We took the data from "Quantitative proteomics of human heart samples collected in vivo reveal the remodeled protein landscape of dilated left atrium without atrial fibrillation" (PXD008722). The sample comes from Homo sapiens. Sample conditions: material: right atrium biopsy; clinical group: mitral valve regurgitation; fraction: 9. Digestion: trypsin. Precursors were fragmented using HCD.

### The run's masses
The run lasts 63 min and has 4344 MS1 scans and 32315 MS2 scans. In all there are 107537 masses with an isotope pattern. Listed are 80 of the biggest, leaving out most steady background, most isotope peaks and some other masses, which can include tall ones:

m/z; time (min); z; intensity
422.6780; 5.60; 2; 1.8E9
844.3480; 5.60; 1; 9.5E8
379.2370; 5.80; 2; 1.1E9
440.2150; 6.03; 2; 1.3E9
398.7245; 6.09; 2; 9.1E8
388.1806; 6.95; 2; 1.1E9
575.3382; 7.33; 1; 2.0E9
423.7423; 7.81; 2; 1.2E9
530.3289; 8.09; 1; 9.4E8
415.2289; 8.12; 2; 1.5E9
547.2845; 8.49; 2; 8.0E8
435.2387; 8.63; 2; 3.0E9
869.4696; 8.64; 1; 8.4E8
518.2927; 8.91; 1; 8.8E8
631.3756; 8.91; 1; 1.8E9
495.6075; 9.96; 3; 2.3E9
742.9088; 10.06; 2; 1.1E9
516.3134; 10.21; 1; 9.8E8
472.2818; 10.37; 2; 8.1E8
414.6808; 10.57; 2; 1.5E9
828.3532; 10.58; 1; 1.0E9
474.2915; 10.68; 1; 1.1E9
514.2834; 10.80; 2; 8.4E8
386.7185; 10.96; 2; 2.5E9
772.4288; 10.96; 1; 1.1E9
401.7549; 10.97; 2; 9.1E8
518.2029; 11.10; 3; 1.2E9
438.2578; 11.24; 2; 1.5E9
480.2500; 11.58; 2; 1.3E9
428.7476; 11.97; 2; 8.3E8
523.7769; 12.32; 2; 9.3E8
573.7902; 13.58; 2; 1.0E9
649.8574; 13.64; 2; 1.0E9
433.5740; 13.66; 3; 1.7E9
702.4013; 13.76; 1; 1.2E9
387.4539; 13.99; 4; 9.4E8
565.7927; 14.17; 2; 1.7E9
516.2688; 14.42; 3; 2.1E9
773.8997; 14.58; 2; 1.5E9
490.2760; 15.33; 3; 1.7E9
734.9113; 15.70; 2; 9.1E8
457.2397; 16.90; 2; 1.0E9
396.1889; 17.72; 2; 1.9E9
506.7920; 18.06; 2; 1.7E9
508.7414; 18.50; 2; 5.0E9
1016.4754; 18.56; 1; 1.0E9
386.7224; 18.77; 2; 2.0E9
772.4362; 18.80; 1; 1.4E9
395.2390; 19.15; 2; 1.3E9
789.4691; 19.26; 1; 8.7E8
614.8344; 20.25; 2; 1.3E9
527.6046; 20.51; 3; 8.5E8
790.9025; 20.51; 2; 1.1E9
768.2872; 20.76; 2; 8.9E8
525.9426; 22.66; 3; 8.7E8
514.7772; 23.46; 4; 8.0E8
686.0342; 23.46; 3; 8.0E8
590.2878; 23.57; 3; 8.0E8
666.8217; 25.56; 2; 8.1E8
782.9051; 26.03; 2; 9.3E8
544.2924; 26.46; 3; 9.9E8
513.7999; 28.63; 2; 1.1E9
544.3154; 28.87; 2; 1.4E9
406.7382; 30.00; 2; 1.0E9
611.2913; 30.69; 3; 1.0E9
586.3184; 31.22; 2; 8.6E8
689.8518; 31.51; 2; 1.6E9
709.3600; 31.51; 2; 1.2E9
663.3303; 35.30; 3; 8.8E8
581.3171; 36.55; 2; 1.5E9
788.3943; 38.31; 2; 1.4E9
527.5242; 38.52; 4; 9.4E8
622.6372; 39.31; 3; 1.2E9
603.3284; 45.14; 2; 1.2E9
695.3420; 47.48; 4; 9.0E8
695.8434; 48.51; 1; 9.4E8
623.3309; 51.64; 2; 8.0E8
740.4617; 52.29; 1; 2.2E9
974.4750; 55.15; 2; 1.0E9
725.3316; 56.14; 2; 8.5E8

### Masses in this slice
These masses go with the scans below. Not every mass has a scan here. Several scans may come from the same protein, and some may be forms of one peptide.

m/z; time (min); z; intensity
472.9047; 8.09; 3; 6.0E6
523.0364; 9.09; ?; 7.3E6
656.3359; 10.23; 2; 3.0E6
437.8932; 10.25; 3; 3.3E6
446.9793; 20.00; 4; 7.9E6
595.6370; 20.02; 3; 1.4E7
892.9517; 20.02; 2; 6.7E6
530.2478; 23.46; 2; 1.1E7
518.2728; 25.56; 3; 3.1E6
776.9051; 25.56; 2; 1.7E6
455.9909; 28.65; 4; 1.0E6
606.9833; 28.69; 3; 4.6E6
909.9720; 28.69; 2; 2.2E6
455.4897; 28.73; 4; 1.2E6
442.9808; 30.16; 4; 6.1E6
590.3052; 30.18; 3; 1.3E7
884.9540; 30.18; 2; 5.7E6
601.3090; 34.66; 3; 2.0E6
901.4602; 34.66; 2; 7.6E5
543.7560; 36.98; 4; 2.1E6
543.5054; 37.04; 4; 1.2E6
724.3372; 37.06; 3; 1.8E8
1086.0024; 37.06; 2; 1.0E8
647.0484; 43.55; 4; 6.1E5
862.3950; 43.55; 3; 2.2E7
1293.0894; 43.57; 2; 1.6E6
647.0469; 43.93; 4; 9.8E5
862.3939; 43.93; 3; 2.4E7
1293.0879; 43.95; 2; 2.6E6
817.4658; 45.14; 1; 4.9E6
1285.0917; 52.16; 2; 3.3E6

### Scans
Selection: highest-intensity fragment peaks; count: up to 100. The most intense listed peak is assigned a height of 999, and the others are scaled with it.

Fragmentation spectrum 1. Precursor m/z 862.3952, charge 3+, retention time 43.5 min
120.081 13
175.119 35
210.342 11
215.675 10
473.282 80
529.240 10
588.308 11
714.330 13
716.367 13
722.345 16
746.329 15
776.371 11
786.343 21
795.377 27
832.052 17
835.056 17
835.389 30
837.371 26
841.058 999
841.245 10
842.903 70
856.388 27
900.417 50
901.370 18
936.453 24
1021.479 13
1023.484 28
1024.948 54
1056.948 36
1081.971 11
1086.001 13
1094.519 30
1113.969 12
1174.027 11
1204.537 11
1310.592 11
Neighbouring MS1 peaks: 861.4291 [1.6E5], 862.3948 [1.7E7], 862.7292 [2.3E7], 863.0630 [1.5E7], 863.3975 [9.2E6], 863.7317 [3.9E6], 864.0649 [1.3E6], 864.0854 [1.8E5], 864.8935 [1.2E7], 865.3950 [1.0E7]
Assigned peaks:
y1 +R 175.12
y4 +NIA 473.28
y5 +D 588.31
y6 +Q 716.37
y8 +GY 936.45
y9 +S 1023.48
y10 +A 1094.52
y12 +SE 1310.59
y15 2+ +RFA 842.90
y16 2+ +D 900.42
y18 2+ +LE 1021.48
y19 2+ +E 1086.00
y20 3+ +R 776.37
b6 786.34
b7 +D 901.37
b8 2+ +R 529.24
b9 +F 1204.54
b12 2+ +ASE 746.33
b18 2+ 1056.95
b19 2+ +N 1113.97
b6-CH4SO 722.35
b7-CH4SO 837.37
precursor-CH4SO 3+ 841.06
precursor-H2O 3+ 856.39
Imm-F 120.08
Interpretation: [-17.0265]-QM[+15.9949]RELEDRFASEASGYQDNIAR [very high]

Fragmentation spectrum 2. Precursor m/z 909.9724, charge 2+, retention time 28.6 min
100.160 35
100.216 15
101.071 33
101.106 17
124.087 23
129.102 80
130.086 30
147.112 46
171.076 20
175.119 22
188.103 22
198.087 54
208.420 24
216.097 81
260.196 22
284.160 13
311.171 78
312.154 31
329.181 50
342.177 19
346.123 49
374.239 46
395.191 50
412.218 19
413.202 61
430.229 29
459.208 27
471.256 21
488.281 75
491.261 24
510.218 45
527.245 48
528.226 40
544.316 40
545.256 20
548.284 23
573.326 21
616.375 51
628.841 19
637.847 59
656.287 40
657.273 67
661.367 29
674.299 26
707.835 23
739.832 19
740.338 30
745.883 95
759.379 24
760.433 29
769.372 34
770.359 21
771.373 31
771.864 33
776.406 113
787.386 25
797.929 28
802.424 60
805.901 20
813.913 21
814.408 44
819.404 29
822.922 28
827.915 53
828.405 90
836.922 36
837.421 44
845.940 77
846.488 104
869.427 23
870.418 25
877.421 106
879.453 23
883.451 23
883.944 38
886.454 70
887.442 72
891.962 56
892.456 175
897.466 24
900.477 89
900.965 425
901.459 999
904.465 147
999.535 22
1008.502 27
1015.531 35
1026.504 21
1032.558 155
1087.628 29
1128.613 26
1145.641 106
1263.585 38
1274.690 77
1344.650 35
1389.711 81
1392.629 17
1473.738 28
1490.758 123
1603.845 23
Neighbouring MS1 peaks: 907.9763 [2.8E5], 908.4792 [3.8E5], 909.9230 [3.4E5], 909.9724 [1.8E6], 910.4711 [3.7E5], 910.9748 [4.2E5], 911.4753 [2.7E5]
Assigned peaks:
y1 +K 147.11
y2 +L 260.20
y3 +N 374.24
y4 +N 488.28
y5 +K 616.38
y6 +C[+57.0215] 776.41
y7 +Q 904.47
y8 +K 1032.56
y9 +L 1145.64
y9 2+ 573.33
y10 +E 1274.69
y10 2+ 637.85
y11 +D 1389.71
y12 +T 1490.76
y12 2+ 745.88
y13 +I 1603.85
y13 2+ 802.42
y14 2+ +S 845.94
b2 +QS 216.10
b3 +I 329.18
b4 +T 430.23
b5 +D 545.26
b6 +E 674.30
b7 +L 787.39
b14 2+ 836.92
y1-H2O 129.10
y1-NH3 130.09
y4-NH3 471.26
y6-NH3 759.38
y7-NH3 887.44
y8-NH3 1015.53
y9-NH3 1128.61
y10-H2O 2+ 628.84
y12-NH3 1473.74
y14-NH3 2+ 837.42
b2-H2O 198.09
b3-H2O 311.17
b3-NH3 312.15
b4-H2O 412.22
b4-NH3 413.20
b5-H2O 527.25
b5-NH3 528.23
b6-H2O 656.29
b6-NH3 657.27
b7-H2O 769.37
b7-NH3 770.36
b8-H2O 897.47
b9-NH3 1026.50
b13-H2O 2+ 771.37
b13-NH3 2+ 771.86
b14-H2O 2+ 827.92
b14-NH3 2+ 828.41
a1 101.07
a2 188.10
precursor-H2O 2+ 900.97
precursor-NH3 2+ 901.46
int(NNL) 342.18
int(TDE) 346.12
int(ITDE) 459.21
Imm-K 101.11
Interpretation: QSITDELKQC[+57.0215]KNNLK [very high]

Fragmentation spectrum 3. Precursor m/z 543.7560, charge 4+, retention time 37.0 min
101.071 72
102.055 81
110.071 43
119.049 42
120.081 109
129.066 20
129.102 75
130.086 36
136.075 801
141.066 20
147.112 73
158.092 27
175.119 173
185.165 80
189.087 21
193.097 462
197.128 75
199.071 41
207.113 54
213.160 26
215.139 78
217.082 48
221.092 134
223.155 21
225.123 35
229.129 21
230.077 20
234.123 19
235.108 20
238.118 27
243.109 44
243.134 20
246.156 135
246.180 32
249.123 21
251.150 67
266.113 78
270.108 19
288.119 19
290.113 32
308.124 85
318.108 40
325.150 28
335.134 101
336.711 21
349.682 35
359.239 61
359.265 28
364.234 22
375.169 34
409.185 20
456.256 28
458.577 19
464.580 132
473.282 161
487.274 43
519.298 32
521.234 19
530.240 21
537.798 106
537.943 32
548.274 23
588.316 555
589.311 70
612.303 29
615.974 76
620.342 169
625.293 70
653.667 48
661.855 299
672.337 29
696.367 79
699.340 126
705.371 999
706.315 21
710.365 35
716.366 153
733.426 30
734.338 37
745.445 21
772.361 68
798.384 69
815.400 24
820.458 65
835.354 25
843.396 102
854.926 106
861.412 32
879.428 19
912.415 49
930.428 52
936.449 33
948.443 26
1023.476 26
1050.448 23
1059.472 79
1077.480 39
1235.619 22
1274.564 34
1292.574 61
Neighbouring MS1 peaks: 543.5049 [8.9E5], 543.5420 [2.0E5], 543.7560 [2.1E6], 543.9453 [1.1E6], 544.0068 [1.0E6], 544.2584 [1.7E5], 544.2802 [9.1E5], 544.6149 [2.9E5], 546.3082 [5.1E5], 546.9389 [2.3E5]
Assigned peaks:
y1 +R 175.12
y2 +A 246.16
y3 +I 359.24
y4 +N 473.28
y5 +D 588.32
y6 +Q 716.37
y7 +Y 879.43
y8 +G 936.45
y9 +S 1023.48
b2 +EL 243.13
b7 861.41
b8 +S 948.44
b9 +E 1077.48
b12 +ASG 1292.57
y1-NH3 158.09
y2-NH3 229.13
y4-NH3 456.26
y6-NH3 699.34
y6-H2O 2+ 349.68
b2-H2O 225.12
b5-H2O 625.29
b6-H2O 772.36
b7-H2O 843.40
b8-H2O 930.43
b9-H2O 1059.47
b9-H2O 2+ 530.24
b12-H2O 1274.56
a1 102.06
a2 215.14
int(SE-CO) 189.09
int(GY-CO) 193.10
int(SE-H2O) 199.07
int(SE) 217.08
int(GY) 221.09
int(DN) 230.08
int(ASE-H2O) 270.11
int(ASE) 288.12
int(SGY-H2O) 290.11
int(SGY) 308.12
Imm-Q 101.07
Imm-F 120.08
Imm-Y 136.08
Interpretation: ELEDRFASEASGYQDNIAR selected as M+1 [very high]

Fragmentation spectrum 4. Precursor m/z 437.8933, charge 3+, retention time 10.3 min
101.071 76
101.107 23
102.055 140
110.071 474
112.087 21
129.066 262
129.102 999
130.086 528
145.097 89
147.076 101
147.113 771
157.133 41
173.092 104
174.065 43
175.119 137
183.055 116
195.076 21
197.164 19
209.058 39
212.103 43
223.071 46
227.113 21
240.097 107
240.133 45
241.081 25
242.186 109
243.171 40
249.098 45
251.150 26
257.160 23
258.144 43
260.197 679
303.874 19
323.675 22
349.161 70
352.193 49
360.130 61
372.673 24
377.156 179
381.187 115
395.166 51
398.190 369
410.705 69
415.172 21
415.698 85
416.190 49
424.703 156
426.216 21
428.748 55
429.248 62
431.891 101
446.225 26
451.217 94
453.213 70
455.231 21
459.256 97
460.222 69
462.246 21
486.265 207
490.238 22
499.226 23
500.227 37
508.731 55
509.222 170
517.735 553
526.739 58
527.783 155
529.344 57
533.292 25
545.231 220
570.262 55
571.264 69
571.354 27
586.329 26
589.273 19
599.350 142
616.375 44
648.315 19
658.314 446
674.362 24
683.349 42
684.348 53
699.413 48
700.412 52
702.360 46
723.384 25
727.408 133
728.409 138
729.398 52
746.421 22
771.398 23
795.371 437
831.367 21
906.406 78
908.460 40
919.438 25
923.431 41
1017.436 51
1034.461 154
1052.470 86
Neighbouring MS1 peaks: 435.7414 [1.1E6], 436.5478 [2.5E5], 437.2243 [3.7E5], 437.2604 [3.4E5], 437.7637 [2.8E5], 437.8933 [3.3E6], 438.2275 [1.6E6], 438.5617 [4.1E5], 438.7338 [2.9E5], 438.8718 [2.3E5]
Assigned peaks:
y1 +K 147.11
y2 +L 260.20
y5 +SAD 533.29
y6 +D 648.32
y8 2+ +LR 459.26
y9 2+ +H 527.78
y9 3+ 352.19
b3 +EQH 395.17
b9 1052.47
b9 2+ 526.74
y1-H2O 129.10
y1-NH3 130.09
y2-H2O 242.19
y2-NH3 243.17
y5-H2O 2+ 258.14
b2-H2O 240.10
b2-NH3 241.08
b3-H2O 377.16
b4-H2O 490.24
b5-H2O 2+ 323.68
b6-H2O 2+ 381.19
b7-H2O 2+ 424.70
b8-H2O 919.44
b8-H2O 2+ 460.22
b9-H2O 1034.46
b9-H2O 2+ 517.74
a1 102.06
precursor-H2O 3+ 431.89
int(HL) 251.15
Imm-Q 101.07
Imm-K 101.11
Imm-H 110.07
Imm-R-NH3 112.09
Interpretation: EQHLRDSADLK [very high]

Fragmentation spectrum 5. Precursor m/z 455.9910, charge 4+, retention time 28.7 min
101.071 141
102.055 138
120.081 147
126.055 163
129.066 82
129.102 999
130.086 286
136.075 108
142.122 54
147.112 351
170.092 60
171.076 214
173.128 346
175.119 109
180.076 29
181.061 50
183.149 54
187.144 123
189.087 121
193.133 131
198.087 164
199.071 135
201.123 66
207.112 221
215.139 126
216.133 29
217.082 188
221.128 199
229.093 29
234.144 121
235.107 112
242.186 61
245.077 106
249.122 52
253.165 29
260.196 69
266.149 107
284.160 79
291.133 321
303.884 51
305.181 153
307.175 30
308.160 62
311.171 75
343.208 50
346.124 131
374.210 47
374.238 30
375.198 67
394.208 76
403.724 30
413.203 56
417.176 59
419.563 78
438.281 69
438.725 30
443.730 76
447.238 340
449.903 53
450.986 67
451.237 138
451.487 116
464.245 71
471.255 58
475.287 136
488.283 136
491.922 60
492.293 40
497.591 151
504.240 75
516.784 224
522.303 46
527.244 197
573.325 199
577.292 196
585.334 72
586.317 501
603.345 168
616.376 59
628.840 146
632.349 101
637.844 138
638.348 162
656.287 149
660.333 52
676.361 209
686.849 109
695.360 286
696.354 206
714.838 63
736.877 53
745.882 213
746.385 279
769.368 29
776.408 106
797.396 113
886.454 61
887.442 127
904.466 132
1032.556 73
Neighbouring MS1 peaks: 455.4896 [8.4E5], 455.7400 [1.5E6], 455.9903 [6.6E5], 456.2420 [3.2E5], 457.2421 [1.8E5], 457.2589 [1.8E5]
Assigned peaks:
y1 +K 147.11
y2 +L 260.20
y3 +N 374.24
y4 +N 488.28
y5 +K 616.38
y6 +C[+57.0215] 776.41
y7 +Q 904.47
y8 +K 1032.56
y8 2+ 516.78
y9 2+ +L 573.33
y10 2+ +E 637.84
y11 2+ +D 695.36
y12 2+ +T 745.88
y12 3+ 497.59
y1-H2O 129.10
y1-NH3 130.09
y2-H2O 242.19
y4-NH3 471.26
y7-NH3 887.44
y10-H2O 2+ 628.84
y11-NH3 2+ 686.85
y12-H2O 2+ 736.88
b2-H2O 198.09
b2-NH3 199.07
b3-H2O 311.17
b4-NH3 413.20
b5-H2O 527.24
b6-H2O 656.29
b7-H2O 769.37
b12-NH3 2+ 714.84
a1 101.07
precursor-H2O 4+ 450.99
precursor-NH3 4+ 451.24
int(TDE) 346.12
Imm-E 102.06
precursor-NH3 4+ isotope 451.49
y10 2+ isotope 638.35
y12 2+ isotope 746.39
Interpretation: QSITDELKQC[+57.0215]KNNLK selected as M+2 [very high]

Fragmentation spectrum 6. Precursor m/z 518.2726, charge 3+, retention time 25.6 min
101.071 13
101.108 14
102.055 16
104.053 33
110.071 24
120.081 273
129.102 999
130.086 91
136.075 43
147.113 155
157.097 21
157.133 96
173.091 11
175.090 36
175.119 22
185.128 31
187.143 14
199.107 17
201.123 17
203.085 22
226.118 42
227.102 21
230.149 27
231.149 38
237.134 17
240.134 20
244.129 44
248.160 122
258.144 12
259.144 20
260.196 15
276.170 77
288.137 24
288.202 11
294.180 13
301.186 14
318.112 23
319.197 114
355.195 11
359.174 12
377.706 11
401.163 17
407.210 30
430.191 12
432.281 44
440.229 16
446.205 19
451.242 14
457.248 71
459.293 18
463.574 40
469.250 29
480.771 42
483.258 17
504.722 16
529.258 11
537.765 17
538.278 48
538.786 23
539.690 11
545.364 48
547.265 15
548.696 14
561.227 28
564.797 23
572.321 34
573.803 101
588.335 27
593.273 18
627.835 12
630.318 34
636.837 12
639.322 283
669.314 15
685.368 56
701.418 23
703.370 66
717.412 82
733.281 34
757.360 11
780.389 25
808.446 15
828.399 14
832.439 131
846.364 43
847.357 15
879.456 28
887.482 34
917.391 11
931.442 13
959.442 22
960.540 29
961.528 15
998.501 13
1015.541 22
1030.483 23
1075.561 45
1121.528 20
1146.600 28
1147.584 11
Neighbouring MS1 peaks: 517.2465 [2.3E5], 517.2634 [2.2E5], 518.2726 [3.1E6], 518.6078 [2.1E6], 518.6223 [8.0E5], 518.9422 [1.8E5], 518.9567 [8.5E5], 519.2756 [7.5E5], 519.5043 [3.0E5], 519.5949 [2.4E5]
Assigned peaks:
y1 +K 147.11
y2 +T 248.16
y3 +A 319.20
y4 +I 432.28
y5 +L 545.36
y7 +GD 717.41
y8 +D 832.44
y9 +K 960.54
y9 2+ 480.77
y10 +D 1075.56
y11 +A 1146.60
y11 2+ 573.80
y12 2+ +M 639.32
y13 2+ +K 703.37
y13 3+ 469.25
b2 +FK 276.17
b3 +M 407.21
b5 +AD 593.27
b9 2+ 504.72
b10 +L 1121.53
y1-H2O 129.10
y1-NH3 130.09
y2-H2O 230.15
y3-H2O 301.19
y11-H2O 2+ 564.80
y12-H2O 2+ 630.32
b2-NH3 259.14
b5-H2O 2+ 288.14
int(AT) 173.09
int(MA-CO) 175.09
int(MA) 203.09
int(DK) 244.13
int(MAD) 318.11
int(DGDL) 401.16
int(ADKD) 430.19
int(KMAD) 446.21
Imm-K 101.11
Imm-M 104.05
Imm-F 120.08
Interpretation: FKMADKDGDLIATK [very high]
Looks chimeric with: ALPEKQGEIEAQIK, charge 3, m/z 518.62; its peaks: b2 185.13, y2 260.20, y4 459.29, y5 588.34, y6 701.42, y8 887.48, y9 1015.54

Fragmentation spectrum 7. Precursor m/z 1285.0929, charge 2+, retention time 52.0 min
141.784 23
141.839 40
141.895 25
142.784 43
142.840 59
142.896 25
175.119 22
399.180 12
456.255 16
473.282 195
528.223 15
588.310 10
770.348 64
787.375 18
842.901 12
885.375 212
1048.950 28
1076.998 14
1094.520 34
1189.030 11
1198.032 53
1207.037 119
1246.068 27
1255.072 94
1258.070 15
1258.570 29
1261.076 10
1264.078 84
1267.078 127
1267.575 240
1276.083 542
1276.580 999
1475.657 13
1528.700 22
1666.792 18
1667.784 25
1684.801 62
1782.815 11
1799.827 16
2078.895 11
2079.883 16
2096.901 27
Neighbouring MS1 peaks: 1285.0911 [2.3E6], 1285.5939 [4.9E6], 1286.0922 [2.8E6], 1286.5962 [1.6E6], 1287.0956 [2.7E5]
Compared with scan 1, this peptide measures about 15.99 Da lighter. Shared peaks include scan 1's y1, y4, y5, y10 and y15 2+. Moved by the same mass, divided by the ion's charge: that scan's b6 to 770.35, b7 to 885.38, b18 2+ to 1048.95.
Assigned peaks:
y1 +R 175.12
y4 +NIA 473.28
y5 +D 588.31
y10 1094.52
y14 1528.70
y15 +R 1684.80
y15 2+ 842.90
y16 +D 1799.83
b3 +[-17.0265]-QMR 399.18
b4 +E 528.22
b6 +LE 770.35
b7 +D 885.38
b12 1475.66
b18 2096.90
b18 2+ 1048.95
b21 2+ +NIA 1198.03
y4-NH3 456.26
y15-H2O 1666.79
y15-NH3 1667.78
y16-NH3 1782.82
y19-H2O 2+ 1077.00
b18-H2O 2078.90
b18-NH3 2079.88
b21-H2O 2+ 1189.03
precursor-H2O 2+ 1276.08
precursor-NH3 2+ 1276.58
Interpretation: [-17.0265]-QMRELEDRFASEASGYQDNIAR [high]

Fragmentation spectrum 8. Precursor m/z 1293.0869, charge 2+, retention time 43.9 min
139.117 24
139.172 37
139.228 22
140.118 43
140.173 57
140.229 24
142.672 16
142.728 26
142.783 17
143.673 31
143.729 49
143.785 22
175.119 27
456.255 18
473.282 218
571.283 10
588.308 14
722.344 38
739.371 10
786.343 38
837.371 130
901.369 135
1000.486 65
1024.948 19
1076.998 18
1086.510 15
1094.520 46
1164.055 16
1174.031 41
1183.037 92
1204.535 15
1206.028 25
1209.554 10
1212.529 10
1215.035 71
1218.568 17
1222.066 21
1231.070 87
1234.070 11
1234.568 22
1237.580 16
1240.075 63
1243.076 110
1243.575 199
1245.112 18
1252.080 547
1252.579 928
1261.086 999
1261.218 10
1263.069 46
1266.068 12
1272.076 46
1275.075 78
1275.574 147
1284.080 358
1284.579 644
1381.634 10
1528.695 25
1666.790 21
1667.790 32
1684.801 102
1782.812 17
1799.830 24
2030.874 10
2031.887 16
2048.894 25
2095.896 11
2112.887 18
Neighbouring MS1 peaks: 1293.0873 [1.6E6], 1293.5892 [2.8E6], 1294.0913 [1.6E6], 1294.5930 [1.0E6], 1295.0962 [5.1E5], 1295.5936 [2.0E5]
Same neutral mass as scan 1, in a different charge state and at about the same time. Shared peaks include scan 1's b6, b7, b9, y1, y4, y5 and y10.
Assigned peaks:
y1 +R 175.12
y4 +NIA 473.28
y5 +D 588.31
y10 1094.52
y13 +ASE 1381.63
y14 +F 1528.70
y15 +R 1684.80
y16 +D 1799.83
y20 2+ 1164.06
y21 2+ +M[+15.9949] 1237.58
b6 786.34
b7 +D 901.37
b9 +RF 1204.54
b10 +A 1275.57
b18 2112.89
b21 2+ +NIA 1206.03
y4-NH3 456.26
y5-NH3 571.28
y15-H2O 1666.79
y16-NH3 1782.81
y19-H2O 2+ 1077.00
b6-CH4SO 722.34
b7-CH4SO 837.37
b18-CH4SO 2048.89
precursor-CH4SO 2+ 1261.09
precursor-H2O 2+ 1284.08
precursor-NH3 2+ 1284.58
y15-H2O isotope 1667.79
Interpretation: [-17.0265]-QM[+15.9949]RELEDRFASEASGYQDNIAR [very high]

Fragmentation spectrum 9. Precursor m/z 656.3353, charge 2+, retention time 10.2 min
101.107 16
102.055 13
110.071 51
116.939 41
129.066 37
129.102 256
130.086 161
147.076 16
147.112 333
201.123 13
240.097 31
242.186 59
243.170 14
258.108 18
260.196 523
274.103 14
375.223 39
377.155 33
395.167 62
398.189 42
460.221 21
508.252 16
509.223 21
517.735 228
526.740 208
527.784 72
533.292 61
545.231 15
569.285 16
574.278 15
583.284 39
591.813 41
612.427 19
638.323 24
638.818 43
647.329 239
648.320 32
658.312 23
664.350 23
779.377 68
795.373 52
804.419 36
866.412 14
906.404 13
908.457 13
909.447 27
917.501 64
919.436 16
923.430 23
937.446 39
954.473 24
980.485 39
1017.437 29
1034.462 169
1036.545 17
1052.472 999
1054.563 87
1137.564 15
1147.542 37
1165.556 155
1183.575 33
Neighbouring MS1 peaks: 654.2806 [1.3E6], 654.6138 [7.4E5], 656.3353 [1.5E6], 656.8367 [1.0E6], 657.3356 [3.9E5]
The same neutral mass as scan 4, at another charge and at about the same time. Shared peaks include scan 4's b3, b9, b9 2+, y1, y2, y5, y6 and y9 2+.
Assigned peaks:
y1 +K 147.11
y2 +L 260.20
y3 +D 375.22
y5 +SA 533.29
y6 +D 648.32
y7 +R 804.42
y8 +L 917.50
y9 +H 1054.56
y9 2+ 527.78
y10 2+ +Q 591.81
b2 +EQ 258.11
b3 +H 395.17
b4 +L 508.25
b5 +R 664.35
b6 +D 779.38
b7 +S 866.41
b8 +A 937.45
b9 +D 1052.47
b9 2+ 526.74
b10 +L 1165.56
b10 2+ 583.28
y1-H2O 129.10
y1-NH3 130.09
y2-H2O 242.19
y2-NH3 243.17
y9-H2O 1036.55
b2-H2O 240.10
b3-H2O 377.16
b8-H2O 919.44
b8-H2O 2+ 460.22
b9-H2O 1034.46
b9-H2O 2+ 517.74
b10-H2O 1147.54
b10-H2O 2+ 574.28
a1 102.06
a8 909.45
a10 1137.56
precursor-H2O 2+ 647.33
int(DSA) 274.10
Imm-K 101.11
Imm-H 110.07
Interpretation: EQHLRDSADLK [very high]

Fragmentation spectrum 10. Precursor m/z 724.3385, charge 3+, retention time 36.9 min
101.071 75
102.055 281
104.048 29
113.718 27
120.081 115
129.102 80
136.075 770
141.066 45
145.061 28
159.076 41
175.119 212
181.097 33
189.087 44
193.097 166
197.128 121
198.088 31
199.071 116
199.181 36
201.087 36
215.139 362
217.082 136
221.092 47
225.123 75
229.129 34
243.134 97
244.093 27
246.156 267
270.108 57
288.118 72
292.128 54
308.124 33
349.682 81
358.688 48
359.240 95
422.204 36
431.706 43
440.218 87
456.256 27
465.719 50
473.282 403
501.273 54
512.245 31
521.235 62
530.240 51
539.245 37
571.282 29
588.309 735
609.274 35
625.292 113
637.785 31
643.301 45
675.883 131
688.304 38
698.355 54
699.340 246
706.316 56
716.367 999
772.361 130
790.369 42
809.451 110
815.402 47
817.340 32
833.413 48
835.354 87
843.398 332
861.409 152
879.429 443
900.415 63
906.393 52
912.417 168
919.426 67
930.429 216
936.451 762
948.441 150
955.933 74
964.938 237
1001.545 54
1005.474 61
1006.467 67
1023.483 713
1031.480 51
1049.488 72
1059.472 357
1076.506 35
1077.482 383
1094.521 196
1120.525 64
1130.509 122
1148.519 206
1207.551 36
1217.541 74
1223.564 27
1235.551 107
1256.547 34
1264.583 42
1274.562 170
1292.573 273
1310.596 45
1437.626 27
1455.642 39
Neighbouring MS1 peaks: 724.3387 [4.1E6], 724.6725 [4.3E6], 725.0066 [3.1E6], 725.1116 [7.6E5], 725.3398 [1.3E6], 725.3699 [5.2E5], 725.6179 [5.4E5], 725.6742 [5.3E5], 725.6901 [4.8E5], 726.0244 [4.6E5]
Against scan 7, this peptide measures about 398.18 Da lighter. The peaks in common include scan 7's y1, y4, y5 and y10. Shifted by that mass: that scan's b12 to 1077.48 (b9 here).
Assigned peaks:
y1 +R 175.12
y2 +A 246.16
y3 +I 359.24
y4 +N 473.28
y5 +D 588.31
y6 +Q 716.37
y6 2+ 358.69
y7 +Y 879.43
y7 2+ 440.22
y8 +G 936.45
y9 +S 1023.48
y9 2+ 512.25
y10 +A 1094.52
y11 +E 1223.56
y12 +S 1310.60
y16 2+ 900.42
y17 2+ +E 964.94
b2 +EL 243.13
b5 +EDR 643.30
b6 +F 790.37
b7 +A 861.41
b8 +S 948.44
b9 +E 1077.48
b9 2+ 539.25
b10 +A 1148.52
b11 +S 1235.55
b12 +G 1292.57
b13 +Y 1455.64
y2-NH3 229.13
y4-NH3 456.26
y5-NH3 571.28
y6-H2O 698.36
y6-NH3 699.34
y6-H2O 2+ 349.68
y7-NH3 2+ 431.71
y8-NH3 919.43
y9-H2O 1005.47
y10-H2O 1076.51
y17-H2O 2+ 955.93
b2-H2O 225.12
b5-H2O 625.29
b6-H2O 772.36
b7-H2O 843.40
b7-H2O 2+ 422.20
b8-H2O 930.43
b8-H2O 2+ 465.72
b9-H2O 1059.47
b9-H2O 2+ 530.24
b10-H2O 1130.51
b11-H2O 1217.54
b11-H2O 2+ 609.27
b12-H2O 1274.56
b12-H2O 2+ 637.79
b13-H2O 1437.63
a1 102.06
a2 215.14
a7 833.41
a9 1049.49
a10 1120.53
a11 1207.55
a12 1264.58
int(AS-H2O) 141.07
int(SG) 145.06
int(AS) 159.08
int(SE-CO) 189.09
int(GY-CO) 193.10
int(SE-H2O) 199.07
int(EA) 201.09
int(SE) 217.08
int(GY) 221.09
int(QD) 244.09
int(ASE-H2O) 270.11
int(ASE) 288.12
int(YQ) 292.13
int(SGY) 308.12
Imm-Q 101.07
Imm-F 120.08
Imm-Y 136.08
Interpretation: ELEDRFASEASGYQDNIAR [very high]

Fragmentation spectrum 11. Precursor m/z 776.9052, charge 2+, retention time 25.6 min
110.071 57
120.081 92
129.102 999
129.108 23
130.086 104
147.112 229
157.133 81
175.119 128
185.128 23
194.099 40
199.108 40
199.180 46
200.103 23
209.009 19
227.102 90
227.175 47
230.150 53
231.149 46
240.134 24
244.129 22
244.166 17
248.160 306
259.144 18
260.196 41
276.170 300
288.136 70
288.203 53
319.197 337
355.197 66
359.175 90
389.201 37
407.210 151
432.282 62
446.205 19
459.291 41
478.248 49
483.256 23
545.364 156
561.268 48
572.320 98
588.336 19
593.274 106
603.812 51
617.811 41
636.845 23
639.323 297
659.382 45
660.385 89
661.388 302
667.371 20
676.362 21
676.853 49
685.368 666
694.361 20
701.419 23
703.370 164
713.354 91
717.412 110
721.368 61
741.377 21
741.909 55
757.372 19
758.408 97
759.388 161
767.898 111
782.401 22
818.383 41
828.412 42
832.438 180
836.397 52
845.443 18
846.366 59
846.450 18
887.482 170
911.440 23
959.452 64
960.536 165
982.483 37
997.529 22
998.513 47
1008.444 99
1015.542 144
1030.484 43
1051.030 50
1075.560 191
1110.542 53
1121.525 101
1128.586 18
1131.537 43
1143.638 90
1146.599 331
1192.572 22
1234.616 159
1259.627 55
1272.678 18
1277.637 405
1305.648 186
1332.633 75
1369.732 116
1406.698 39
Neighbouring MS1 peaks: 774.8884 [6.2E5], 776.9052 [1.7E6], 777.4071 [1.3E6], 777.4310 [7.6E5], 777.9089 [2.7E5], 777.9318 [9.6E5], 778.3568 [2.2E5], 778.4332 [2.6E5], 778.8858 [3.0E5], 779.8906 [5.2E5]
Same neutral mass as scan 6, in a different charge state and at about the same time. Recurring here: scan 6's y5, y7, y8, y9, y10, y11, y12 2+ and y13 2+.
Assigned peaks:
y1 +K 147.11
y2 +T 248.16
y3 +A 319.20
y4 +I 432.28
y5 +L 545.36
y7 +GD 717.41
y8 +D 832.44
y9 +K 960.54
y10 +D 1075.56
y11 +A 1146.60
y12 +M 1277.64
y12 2+ 639.32
y13 2+ +K 703.37
b2 +FK 276.17
b3 +M 407.21
b4 +A 478.25
b5 +D 593.27
b6 +K 721.37
b7 +D 836.40
b9 +GD 1008.44
b10 +L 1121.53
b10 2+ 561.27
b11 +I 1234.62
b11 2+ 617.81
b12 +A 1305.65
b13 +T 1406.70
y1-H2O 129.10
y1-NH3 130.09
y2-H2O 230.15
y11-H2O 1128.59
y12-H2O 1259.63
y13-H2O 2+ 694.36
b2-NH3 259.14
b3-H2O 389.20
b7-H2O 818.38
precursor-H2O 2+ 767.90
int(LI-CO) 199.18
int(LI) 227.18
int(DK) 244.13
int(KMAD) 446.21
Imm-F 120.08
Interpretation: FKMADKDGDLIATK [very high]
Looks chimeric with: ALPEKQGEIEAQIK, charge 2, m/z 777.43; its peaks: b2 185.13, y2 260.20, y4 459.29, y5 588.34, y6 701.42, y8 887.48, y9 1015.54, y10 1143.64, y11 1272.68, y12 1369.73

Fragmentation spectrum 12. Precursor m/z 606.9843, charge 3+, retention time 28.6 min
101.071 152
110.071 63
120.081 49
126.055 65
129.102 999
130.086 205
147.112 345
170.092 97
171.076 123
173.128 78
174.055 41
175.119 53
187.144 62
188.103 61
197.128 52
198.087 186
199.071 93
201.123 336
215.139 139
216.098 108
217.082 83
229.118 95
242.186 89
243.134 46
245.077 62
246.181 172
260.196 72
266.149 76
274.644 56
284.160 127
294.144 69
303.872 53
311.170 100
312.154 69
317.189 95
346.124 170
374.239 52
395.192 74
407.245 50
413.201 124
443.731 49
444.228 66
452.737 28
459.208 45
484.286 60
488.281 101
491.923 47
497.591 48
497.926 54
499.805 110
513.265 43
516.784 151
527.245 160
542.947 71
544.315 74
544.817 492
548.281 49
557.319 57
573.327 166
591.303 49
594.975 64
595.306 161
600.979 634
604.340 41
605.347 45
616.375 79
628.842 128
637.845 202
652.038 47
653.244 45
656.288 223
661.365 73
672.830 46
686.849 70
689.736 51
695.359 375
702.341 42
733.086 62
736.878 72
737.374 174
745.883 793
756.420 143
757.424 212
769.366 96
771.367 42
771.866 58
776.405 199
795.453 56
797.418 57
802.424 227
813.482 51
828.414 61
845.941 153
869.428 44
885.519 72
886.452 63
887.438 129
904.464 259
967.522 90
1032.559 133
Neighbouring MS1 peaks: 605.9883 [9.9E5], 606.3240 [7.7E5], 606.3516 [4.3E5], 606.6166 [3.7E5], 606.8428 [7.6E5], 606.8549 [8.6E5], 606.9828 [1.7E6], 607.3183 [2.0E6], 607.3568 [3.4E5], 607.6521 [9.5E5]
The same neutral mass as scan 2, at another charge and at about the same time. The peaks in common include that scan's y6, y7, y8, y9 2+, y10 2+, y12 2+, y13 2+ and y14 2+.
Assigned peaks:
y1 +K 147.11
y2 +L 260.20
y3 +N 374.24
y4 +N 488.28
y5 +K 616.38
y6 +C[+57.0215] 776.41
y7 +Q 904.46
y7 2+ 452.74
y8 +K 1032.56
y8 2+ 516.78
y9 2+ +L 573.33
y10 2+ +E 637.85
y11 2+ +D 695.36
y12 2+ +T 745.88
y12 3+ 497.59
y13 2+ +I 802.42
y14 2+ +S 845.94
b2 +QS 216.10
y1-H2O 129.10
y1-NH3 130.09
y2-H2O 242.19
y7-NH3 887.44
y10-H2O 2+ 628.84
y11-NH3 2+ 686.85
y12-H2O 2+ 736.88
y12-NH3 2+ 737.37
b2-H2O 198.09
b2-NH3 199.07
b3-H2O 311.17
b3-NH3 312.15
b4-NH3 413.20
b5-H2O 527.25
b6-H2O 656.29
b7-H2O 769.37
b9-H2O 2+ 513.27
b13-H2O 2+ 771.37
b13-NH3 2+ 771.87
a1 101.07
a2 188.10
precursor-H2O 3+ 600.98
int(SI-CO) 173.13
int(IT-CO) 187.14
int(IT-H2O) 197.13
int(SI) 201.12
int(IT) 215.14
int(TD) 217.08
int(EL) 243.13
int(DE) 245.08
int(TDE) 346.12
int(ITDE) 459.21
y12 3+ isotope 497.93
Interpretation: QSITDELKQC[+57.0215]KNNLK [very high]

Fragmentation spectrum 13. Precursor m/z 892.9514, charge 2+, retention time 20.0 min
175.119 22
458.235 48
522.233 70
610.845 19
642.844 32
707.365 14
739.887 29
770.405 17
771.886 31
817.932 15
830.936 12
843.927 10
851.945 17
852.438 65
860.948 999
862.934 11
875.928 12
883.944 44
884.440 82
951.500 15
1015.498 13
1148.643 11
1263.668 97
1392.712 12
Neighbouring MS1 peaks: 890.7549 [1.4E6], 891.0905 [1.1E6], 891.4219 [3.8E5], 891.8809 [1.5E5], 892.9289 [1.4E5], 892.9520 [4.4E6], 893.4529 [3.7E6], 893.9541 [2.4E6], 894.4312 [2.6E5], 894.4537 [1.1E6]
Assigned peaks:
y1 +R 175.12
y4 +EM[+15.9949]A 522.23
y8 1015.50
y10 2+ +IR 642.84
y11 2+ +E 707.37
y12 2+ +E 771.89
b6 770.41
b9 +HLK 1148.64
b10 +D 1263.67
b11 +E 1392.71
y4-CH4SO 458.24
y8-CH4SO 951.50
y10-CH4SO 2+ 610.85
y12-CH4SO 2+ 739.89
precursor-CH4SO 2+ 860.95
precursor-H2O 2+ 883.94
precursor-NH3 2+ 884.44
Interpretation: LEEEIRHLKDEM[+15.9949]AR [very high]

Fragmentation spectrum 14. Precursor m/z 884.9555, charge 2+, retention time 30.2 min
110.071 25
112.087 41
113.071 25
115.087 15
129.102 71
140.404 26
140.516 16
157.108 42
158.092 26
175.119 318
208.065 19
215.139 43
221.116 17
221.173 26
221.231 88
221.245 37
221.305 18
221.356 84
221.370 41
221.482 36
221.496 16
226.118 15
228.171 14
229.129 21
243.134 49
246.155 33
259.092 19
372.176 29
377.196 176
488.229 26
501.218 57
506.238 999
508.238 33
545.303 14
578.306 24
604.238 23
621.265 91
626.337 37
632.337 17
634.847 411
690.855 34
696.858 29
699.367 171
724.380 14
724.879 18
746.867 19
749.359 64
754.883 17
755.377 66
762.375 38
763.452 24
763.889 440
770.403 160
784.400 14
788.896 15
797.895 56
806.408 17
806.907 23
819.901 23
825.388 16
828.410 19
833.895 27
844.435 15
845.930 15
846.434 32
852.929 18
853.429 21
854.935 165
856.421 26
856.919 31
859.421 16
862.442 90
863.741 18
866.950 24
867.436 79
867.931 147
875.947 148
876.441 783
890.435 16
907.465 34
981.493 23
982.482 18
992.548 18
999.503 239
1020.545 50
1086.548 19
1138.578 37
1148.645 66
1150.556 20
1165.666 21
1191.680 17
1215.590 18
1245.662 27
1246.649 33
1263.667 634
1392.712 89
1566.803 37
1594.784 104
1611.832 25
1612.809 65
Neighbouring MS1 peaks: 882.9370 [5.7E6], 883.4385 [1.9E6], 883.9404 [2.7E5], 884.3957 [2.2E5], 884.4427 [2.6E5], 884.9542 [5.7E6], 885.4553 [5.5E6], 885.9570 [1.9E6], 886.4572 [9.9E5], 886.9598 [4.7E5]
Relative to scan 13, the neutral mass is about 15.99 Da lighter. Shared peaks include scan 13's b6, b9, b10, b11 and y1. Shifted by that mass, divided by the ion's charge: scan 13's y4 to 506.24, y8 to 999.50, y10 2+ to 634.85, y11 2+ to 699.37, y12 2+ to 763.89.
Assigned peaks:
y1 +R 175.12
y2 +A 246.16
y3 +M 377.20
y4 +E 506.24
y5 +D 621.27
y6 +K 749.36
y7 +L 862.44
y8 +H 999.50
y9 2+ +R 578.31
y10 2+ +I 634.85
y11 2+ +E 699.37
y12 2+ +E 763.89
y13 2+ +E 828.41
b2 +LE 243.13
b3 +E 372.18
b4 +E 501.22
b6 +IR 770.40
b7 +H 907.47
b8 +L 1020.55
b9 +K 1148.65
b10 +D 1263.67
b10 2+ 632.34
b11 +E 1392.71
b11 2+ 696.86
b12 2+ +M 762.38
b13 +A 1594.78
b13 2+ 797.90
y1-H2O 157.11
y1-NH3 158.09
y2-NH3 229.13
y4-H2O 488.23
y5-NH3 604.24
y7-H2O 844.44
y8-H2O 981.49
y8-NH3 982.48
y9-NH3 1138.58
y10-NH3 2+ 626.34
y11-NH3 2+ 690.86
y12-H2O 2+ 754.88
y12-NH3 2+ 755.38
y13-NH3 2+ 819.90
b7-NH3 890.44
b10-H2O 1245.66
b10-NH3 1246.65
b13-H2O 2+ 788.90
a2 215.14
a8 992.55
precursor-H2O 2+ 875.95
precursor-NH3 2+ 876.44
int(EE) 259.09
Imm-H 110.07
Imm-R-NH3 112.09
Interpretation: LEEEIRHLKDEMAR [very high]

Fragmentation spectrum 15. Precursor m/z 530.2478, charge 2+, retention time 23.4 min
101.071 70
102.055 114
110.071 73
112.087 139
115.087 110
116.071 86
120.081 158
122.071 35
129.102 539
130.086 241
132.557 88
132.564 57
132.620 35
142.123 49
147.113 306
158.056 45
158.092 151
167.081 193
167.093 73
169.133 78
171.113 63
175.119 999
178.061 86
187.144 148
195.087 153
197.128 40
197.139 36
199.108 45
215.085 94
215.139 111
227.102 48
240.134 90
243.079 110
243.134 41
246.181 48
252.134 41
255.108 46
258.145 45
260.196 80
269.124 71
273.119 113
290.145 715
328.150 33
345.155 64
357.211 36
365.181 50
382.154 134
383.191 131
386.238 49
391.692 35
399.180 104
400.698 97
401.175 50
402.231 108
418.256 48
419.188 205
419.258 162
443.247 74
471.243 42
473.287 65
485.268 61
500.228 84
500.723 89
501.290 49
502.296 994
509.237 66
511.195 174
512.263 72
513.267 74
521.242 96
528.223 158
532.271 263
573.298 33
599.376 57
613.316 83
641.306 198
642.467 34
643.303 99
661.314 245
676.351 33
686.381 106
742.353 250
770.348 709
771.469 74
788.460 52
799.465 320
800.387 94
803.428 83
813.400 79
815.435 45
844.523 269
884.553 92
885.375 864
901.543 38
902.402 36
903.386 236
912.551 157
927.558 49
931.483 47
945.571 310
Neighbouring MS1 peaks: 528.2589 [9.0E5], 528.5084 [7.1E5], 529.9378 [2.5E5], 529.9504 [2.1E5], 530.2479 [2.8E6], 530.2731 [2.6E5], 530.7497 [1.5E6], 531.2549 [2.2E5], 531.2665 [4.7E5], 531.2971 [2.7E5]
Against scan 7, this peptide measures about 1509.69 Da lighter. The peaks in common include that scan's b3, b4, b6, b7 and y1.
Assigned peaks:
y1 +R 175.12
y2 +D 290.15
y3 +E 419.19
y4 +L 532.27
y5 +E 661.31
b2 +[-17.0265]-QM 243.08
b3 +R 399.18
b4 +E 528.22
b5 +L 641.31
b6 +E 770.35
b7 +D 885.38
y1-NH3 158.09
y2-NH3 273.12
y3-H2O 401.18
y5-H2O 643.30
y6-NH3 800.39
y6-NH3 2+ 400.70
b3-NH3 382.15
b4-NH3 511.20
a2 215.09
a4 500.23
a5 613.32
a6 742.35
precursor-H2O 2+ 521.24
Imm-Q 101.07
Imm-E 102.06
Imm-R-NH3 112.09
Interpretation: [-17.0265]-QMRELEDR [very high]
Looks chimeric with: ITSDRLLIK, charge 2, m/z 529.83; its peaks: y1 147.11, b2 215.14, y2 260.20, b5 573.30, y5 642.47, b6 686.38, b7 799.47, y7 844.52, b8 912.55, y8 945.57

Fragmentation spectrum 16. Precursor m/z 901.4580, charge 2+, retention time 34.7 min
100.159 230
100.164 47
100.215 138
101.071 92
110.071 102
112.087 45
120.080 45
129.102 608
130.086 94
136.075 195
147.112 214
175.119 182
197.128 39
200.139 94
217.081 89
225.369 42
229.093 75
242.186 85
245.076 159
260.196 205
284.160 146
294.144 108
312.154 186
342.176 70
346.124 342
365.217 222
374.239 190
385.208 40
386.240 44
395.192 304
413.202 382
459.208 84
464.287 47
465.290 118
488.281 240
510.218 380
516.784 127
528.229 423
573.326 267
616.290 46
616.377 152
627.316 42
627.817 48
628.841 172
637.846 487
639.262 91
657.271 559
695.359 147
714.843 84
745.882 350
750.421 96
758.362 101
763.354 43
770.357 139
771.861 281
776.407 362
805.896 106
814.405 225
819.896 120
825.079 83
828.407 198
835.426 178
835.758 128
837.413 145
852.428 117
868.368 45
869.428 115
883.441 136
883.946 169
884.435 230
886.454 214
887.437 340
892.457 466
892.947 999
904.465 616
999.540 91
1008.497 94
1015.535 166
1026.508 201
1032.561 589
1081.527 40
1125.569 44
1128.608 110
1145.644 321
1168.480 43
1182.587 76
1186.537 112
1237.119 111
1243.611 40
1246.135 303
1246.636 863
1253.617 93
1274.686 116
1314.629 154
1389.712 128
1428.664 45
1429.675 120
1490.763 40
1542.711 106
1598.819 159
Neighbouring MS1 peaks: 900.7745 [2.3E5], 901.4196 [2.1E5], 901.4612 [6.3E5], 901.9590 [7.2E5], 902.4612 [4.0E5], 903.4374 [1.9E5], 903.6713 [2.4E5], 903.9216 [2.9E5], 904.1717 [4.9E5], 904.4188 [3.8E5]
Compared with scan 2, this peptide measures about 17.03 Da lighter. Recurring here: scan 2's y8, y9, y9 2+, y10, y10 2+, y11, y12 and y12 2+. Shifted by that mass: scan 2's b3 to 312.15, b4 to 413.20, b5 to 528.23, b6 to 657.27, b7 to 770.36.
Assigned peaks:
y1 +K 147.11
y2 +L 260.20
y3 +N 374.24
y4 +N 488.28
y5 +K 616.38
y6 +C[+57.0215] 776.41
y7 +Q 904.47
y8 +K 1032.56
y8 2+ 516.78
y9 +L 1145.64
y9 2+ 573.33
y10 +E 1274.69
y10 2+ 637.85
y11 +D 1389.71
y11 2+ 695.36
y12 +T 1490.76
y12 2+ 745.88
b3 +[-17.0265]-QSI 312.15
b4 +T 413.20
b5 +D 528.23
b6 +E 657.27
b7 +L 770.36
b9 +KQ 1026.51
b10 +C[+57.0215] 1186.54
b11 +K 1314.63
b12 +N 1428.66
b12 2+ 714.84
b13 +N 1542.71
b13 2+ 771.86
b14 2+ +L 828.41
y1-H2O 129.10
y1-NH3 130.09
y2-H2O 242.19
y7-NH3 887.44
y8-NH3 1015.54
y9-NH3 1128.61
y10-H2O 2+ 628.84
b3-H2O 294.14
b4-H2O 395.19
b5-H2O 510.22
b6-H2O 639.26
b9-H2O 1008.50
b13-NH3 2+ 763.35
b14-NH3 2+ 819.90
a3 284.16
a4 385.21
precursor-H2O 2+ 892.46
precursor-NH3 2+ 892.95
int(TD) 217.08
int(NN) 229.09
int(DE) 245.08
int(NNL) 342.18
int(TDE) 346.12
int(ITDE) 459.21
Imm-Q 101.07
Interpretation: [-17.0265]-QSITDELKQC[+57.0215]KNNLK [very high]

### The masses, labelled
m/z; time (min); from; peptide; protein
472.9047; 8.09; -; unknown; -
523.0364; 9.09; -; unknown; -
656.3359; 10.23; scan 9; EQHLRDSADLK; SLMAP
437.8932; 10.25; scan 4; EQHLRDSADLK; SLMAP
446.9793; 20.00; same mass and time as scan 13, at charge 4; LEEEIRHLKDEM[+15.9949]AR; DES
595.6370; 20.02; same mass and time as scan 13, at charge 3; LEEEIRHLKDEM[+15.9949]AR; DES
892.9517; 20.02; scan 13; LEEEIRHLKDEM[+15.9949]AR; DES
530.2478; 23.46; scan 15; [-17.0265]-QMRELEDR; DES
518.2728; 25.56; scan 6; FKMADKDGDLIATK; CALU
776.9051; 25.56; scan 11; FKMADKDGDLIATK; CALU
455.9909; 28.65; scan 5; QSITDELKQC[+57.0215]KNNLK selected as M+2; SLMAP
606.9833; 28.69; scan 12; QSITDELKQC[+57.0215]KNNLK; SLMAP
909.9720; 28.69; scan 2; QSITDELKQC[+57.0215]KNNLK; SLMAP
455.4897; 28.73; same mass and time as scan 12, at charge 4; QSITDELKQC[+57.0215]KNNLK; SLMAP
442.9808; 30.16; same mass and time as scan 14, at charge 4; LEEEIRHLKDEMAR; DES
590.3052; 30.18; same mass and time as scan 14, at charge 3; LEEEIRHLKDEMAR; DES
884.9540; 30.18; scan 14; LEEEIRHLKDEMAR; DES
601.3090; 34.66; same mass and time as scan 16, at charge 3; [-17.0265]-QSITDELKQC[+57.0215]KNNLK; SLMAP
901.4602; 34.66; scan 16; [-17.0265]-QSITDELKQC[+57.0215]KNNLK; SLMAP
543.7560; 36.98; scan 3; ELEDRFASEASGYQDNIAR selected as M+1; DES
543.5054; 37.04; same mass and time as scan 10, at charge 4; ELEDRFASEASGYQDNIAR; DES
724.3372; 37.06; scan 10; ELEDRFASEASGYQDNIAR; DES
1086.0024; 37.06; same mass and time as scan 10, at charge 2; ELEDRFASEASGYQDNIAR; DES
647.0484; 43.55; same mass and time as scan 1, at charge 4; [-17.0265]-QM[+15.9949]RELEDRFASEASGYQDNIAR; DES
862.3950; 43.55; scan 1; [-17.0265]-QM[+15.9949]RELEDRFASEASGYQDNIAR; DES
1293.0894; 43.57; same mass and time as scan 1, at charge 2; [-17.0265]-QM[+15.9949]RELEDRFASEASGYQDNIAR; DES
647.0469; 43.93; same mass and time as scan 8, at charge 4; [-17.0265]-QM[+15.9949]RELEDRFASEASGYQDNIAR; DES
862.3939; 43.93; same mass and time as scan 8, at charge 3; [-17.0265]-QM[+15.9949]RELEDRFASEASGYQDNIAR; DES
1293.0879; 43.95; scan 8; [-17.0265]-QM[+15.9949]RELEDRFASEASGYQDNIAR; DES
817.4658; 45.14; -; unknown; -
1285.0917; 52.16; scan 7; [-17.0265]-QMRELEDRFASEASGYQDNIAR; DES

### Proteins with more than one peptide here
- Scans 1, 3, 7, 8, 10, 13, 14 and 15: 4 peptides of Desmin (DES, P17661). These scans cover residues 348-383 of its 470 residues.
- Scans 2, 4, 5, 9, 12 and 16: 2 peptides of Sarcolemmal membrane-associated protein (SLMAP, Q14BN4). These scans cover residues 727-737 and 776-790 of its 828 residues.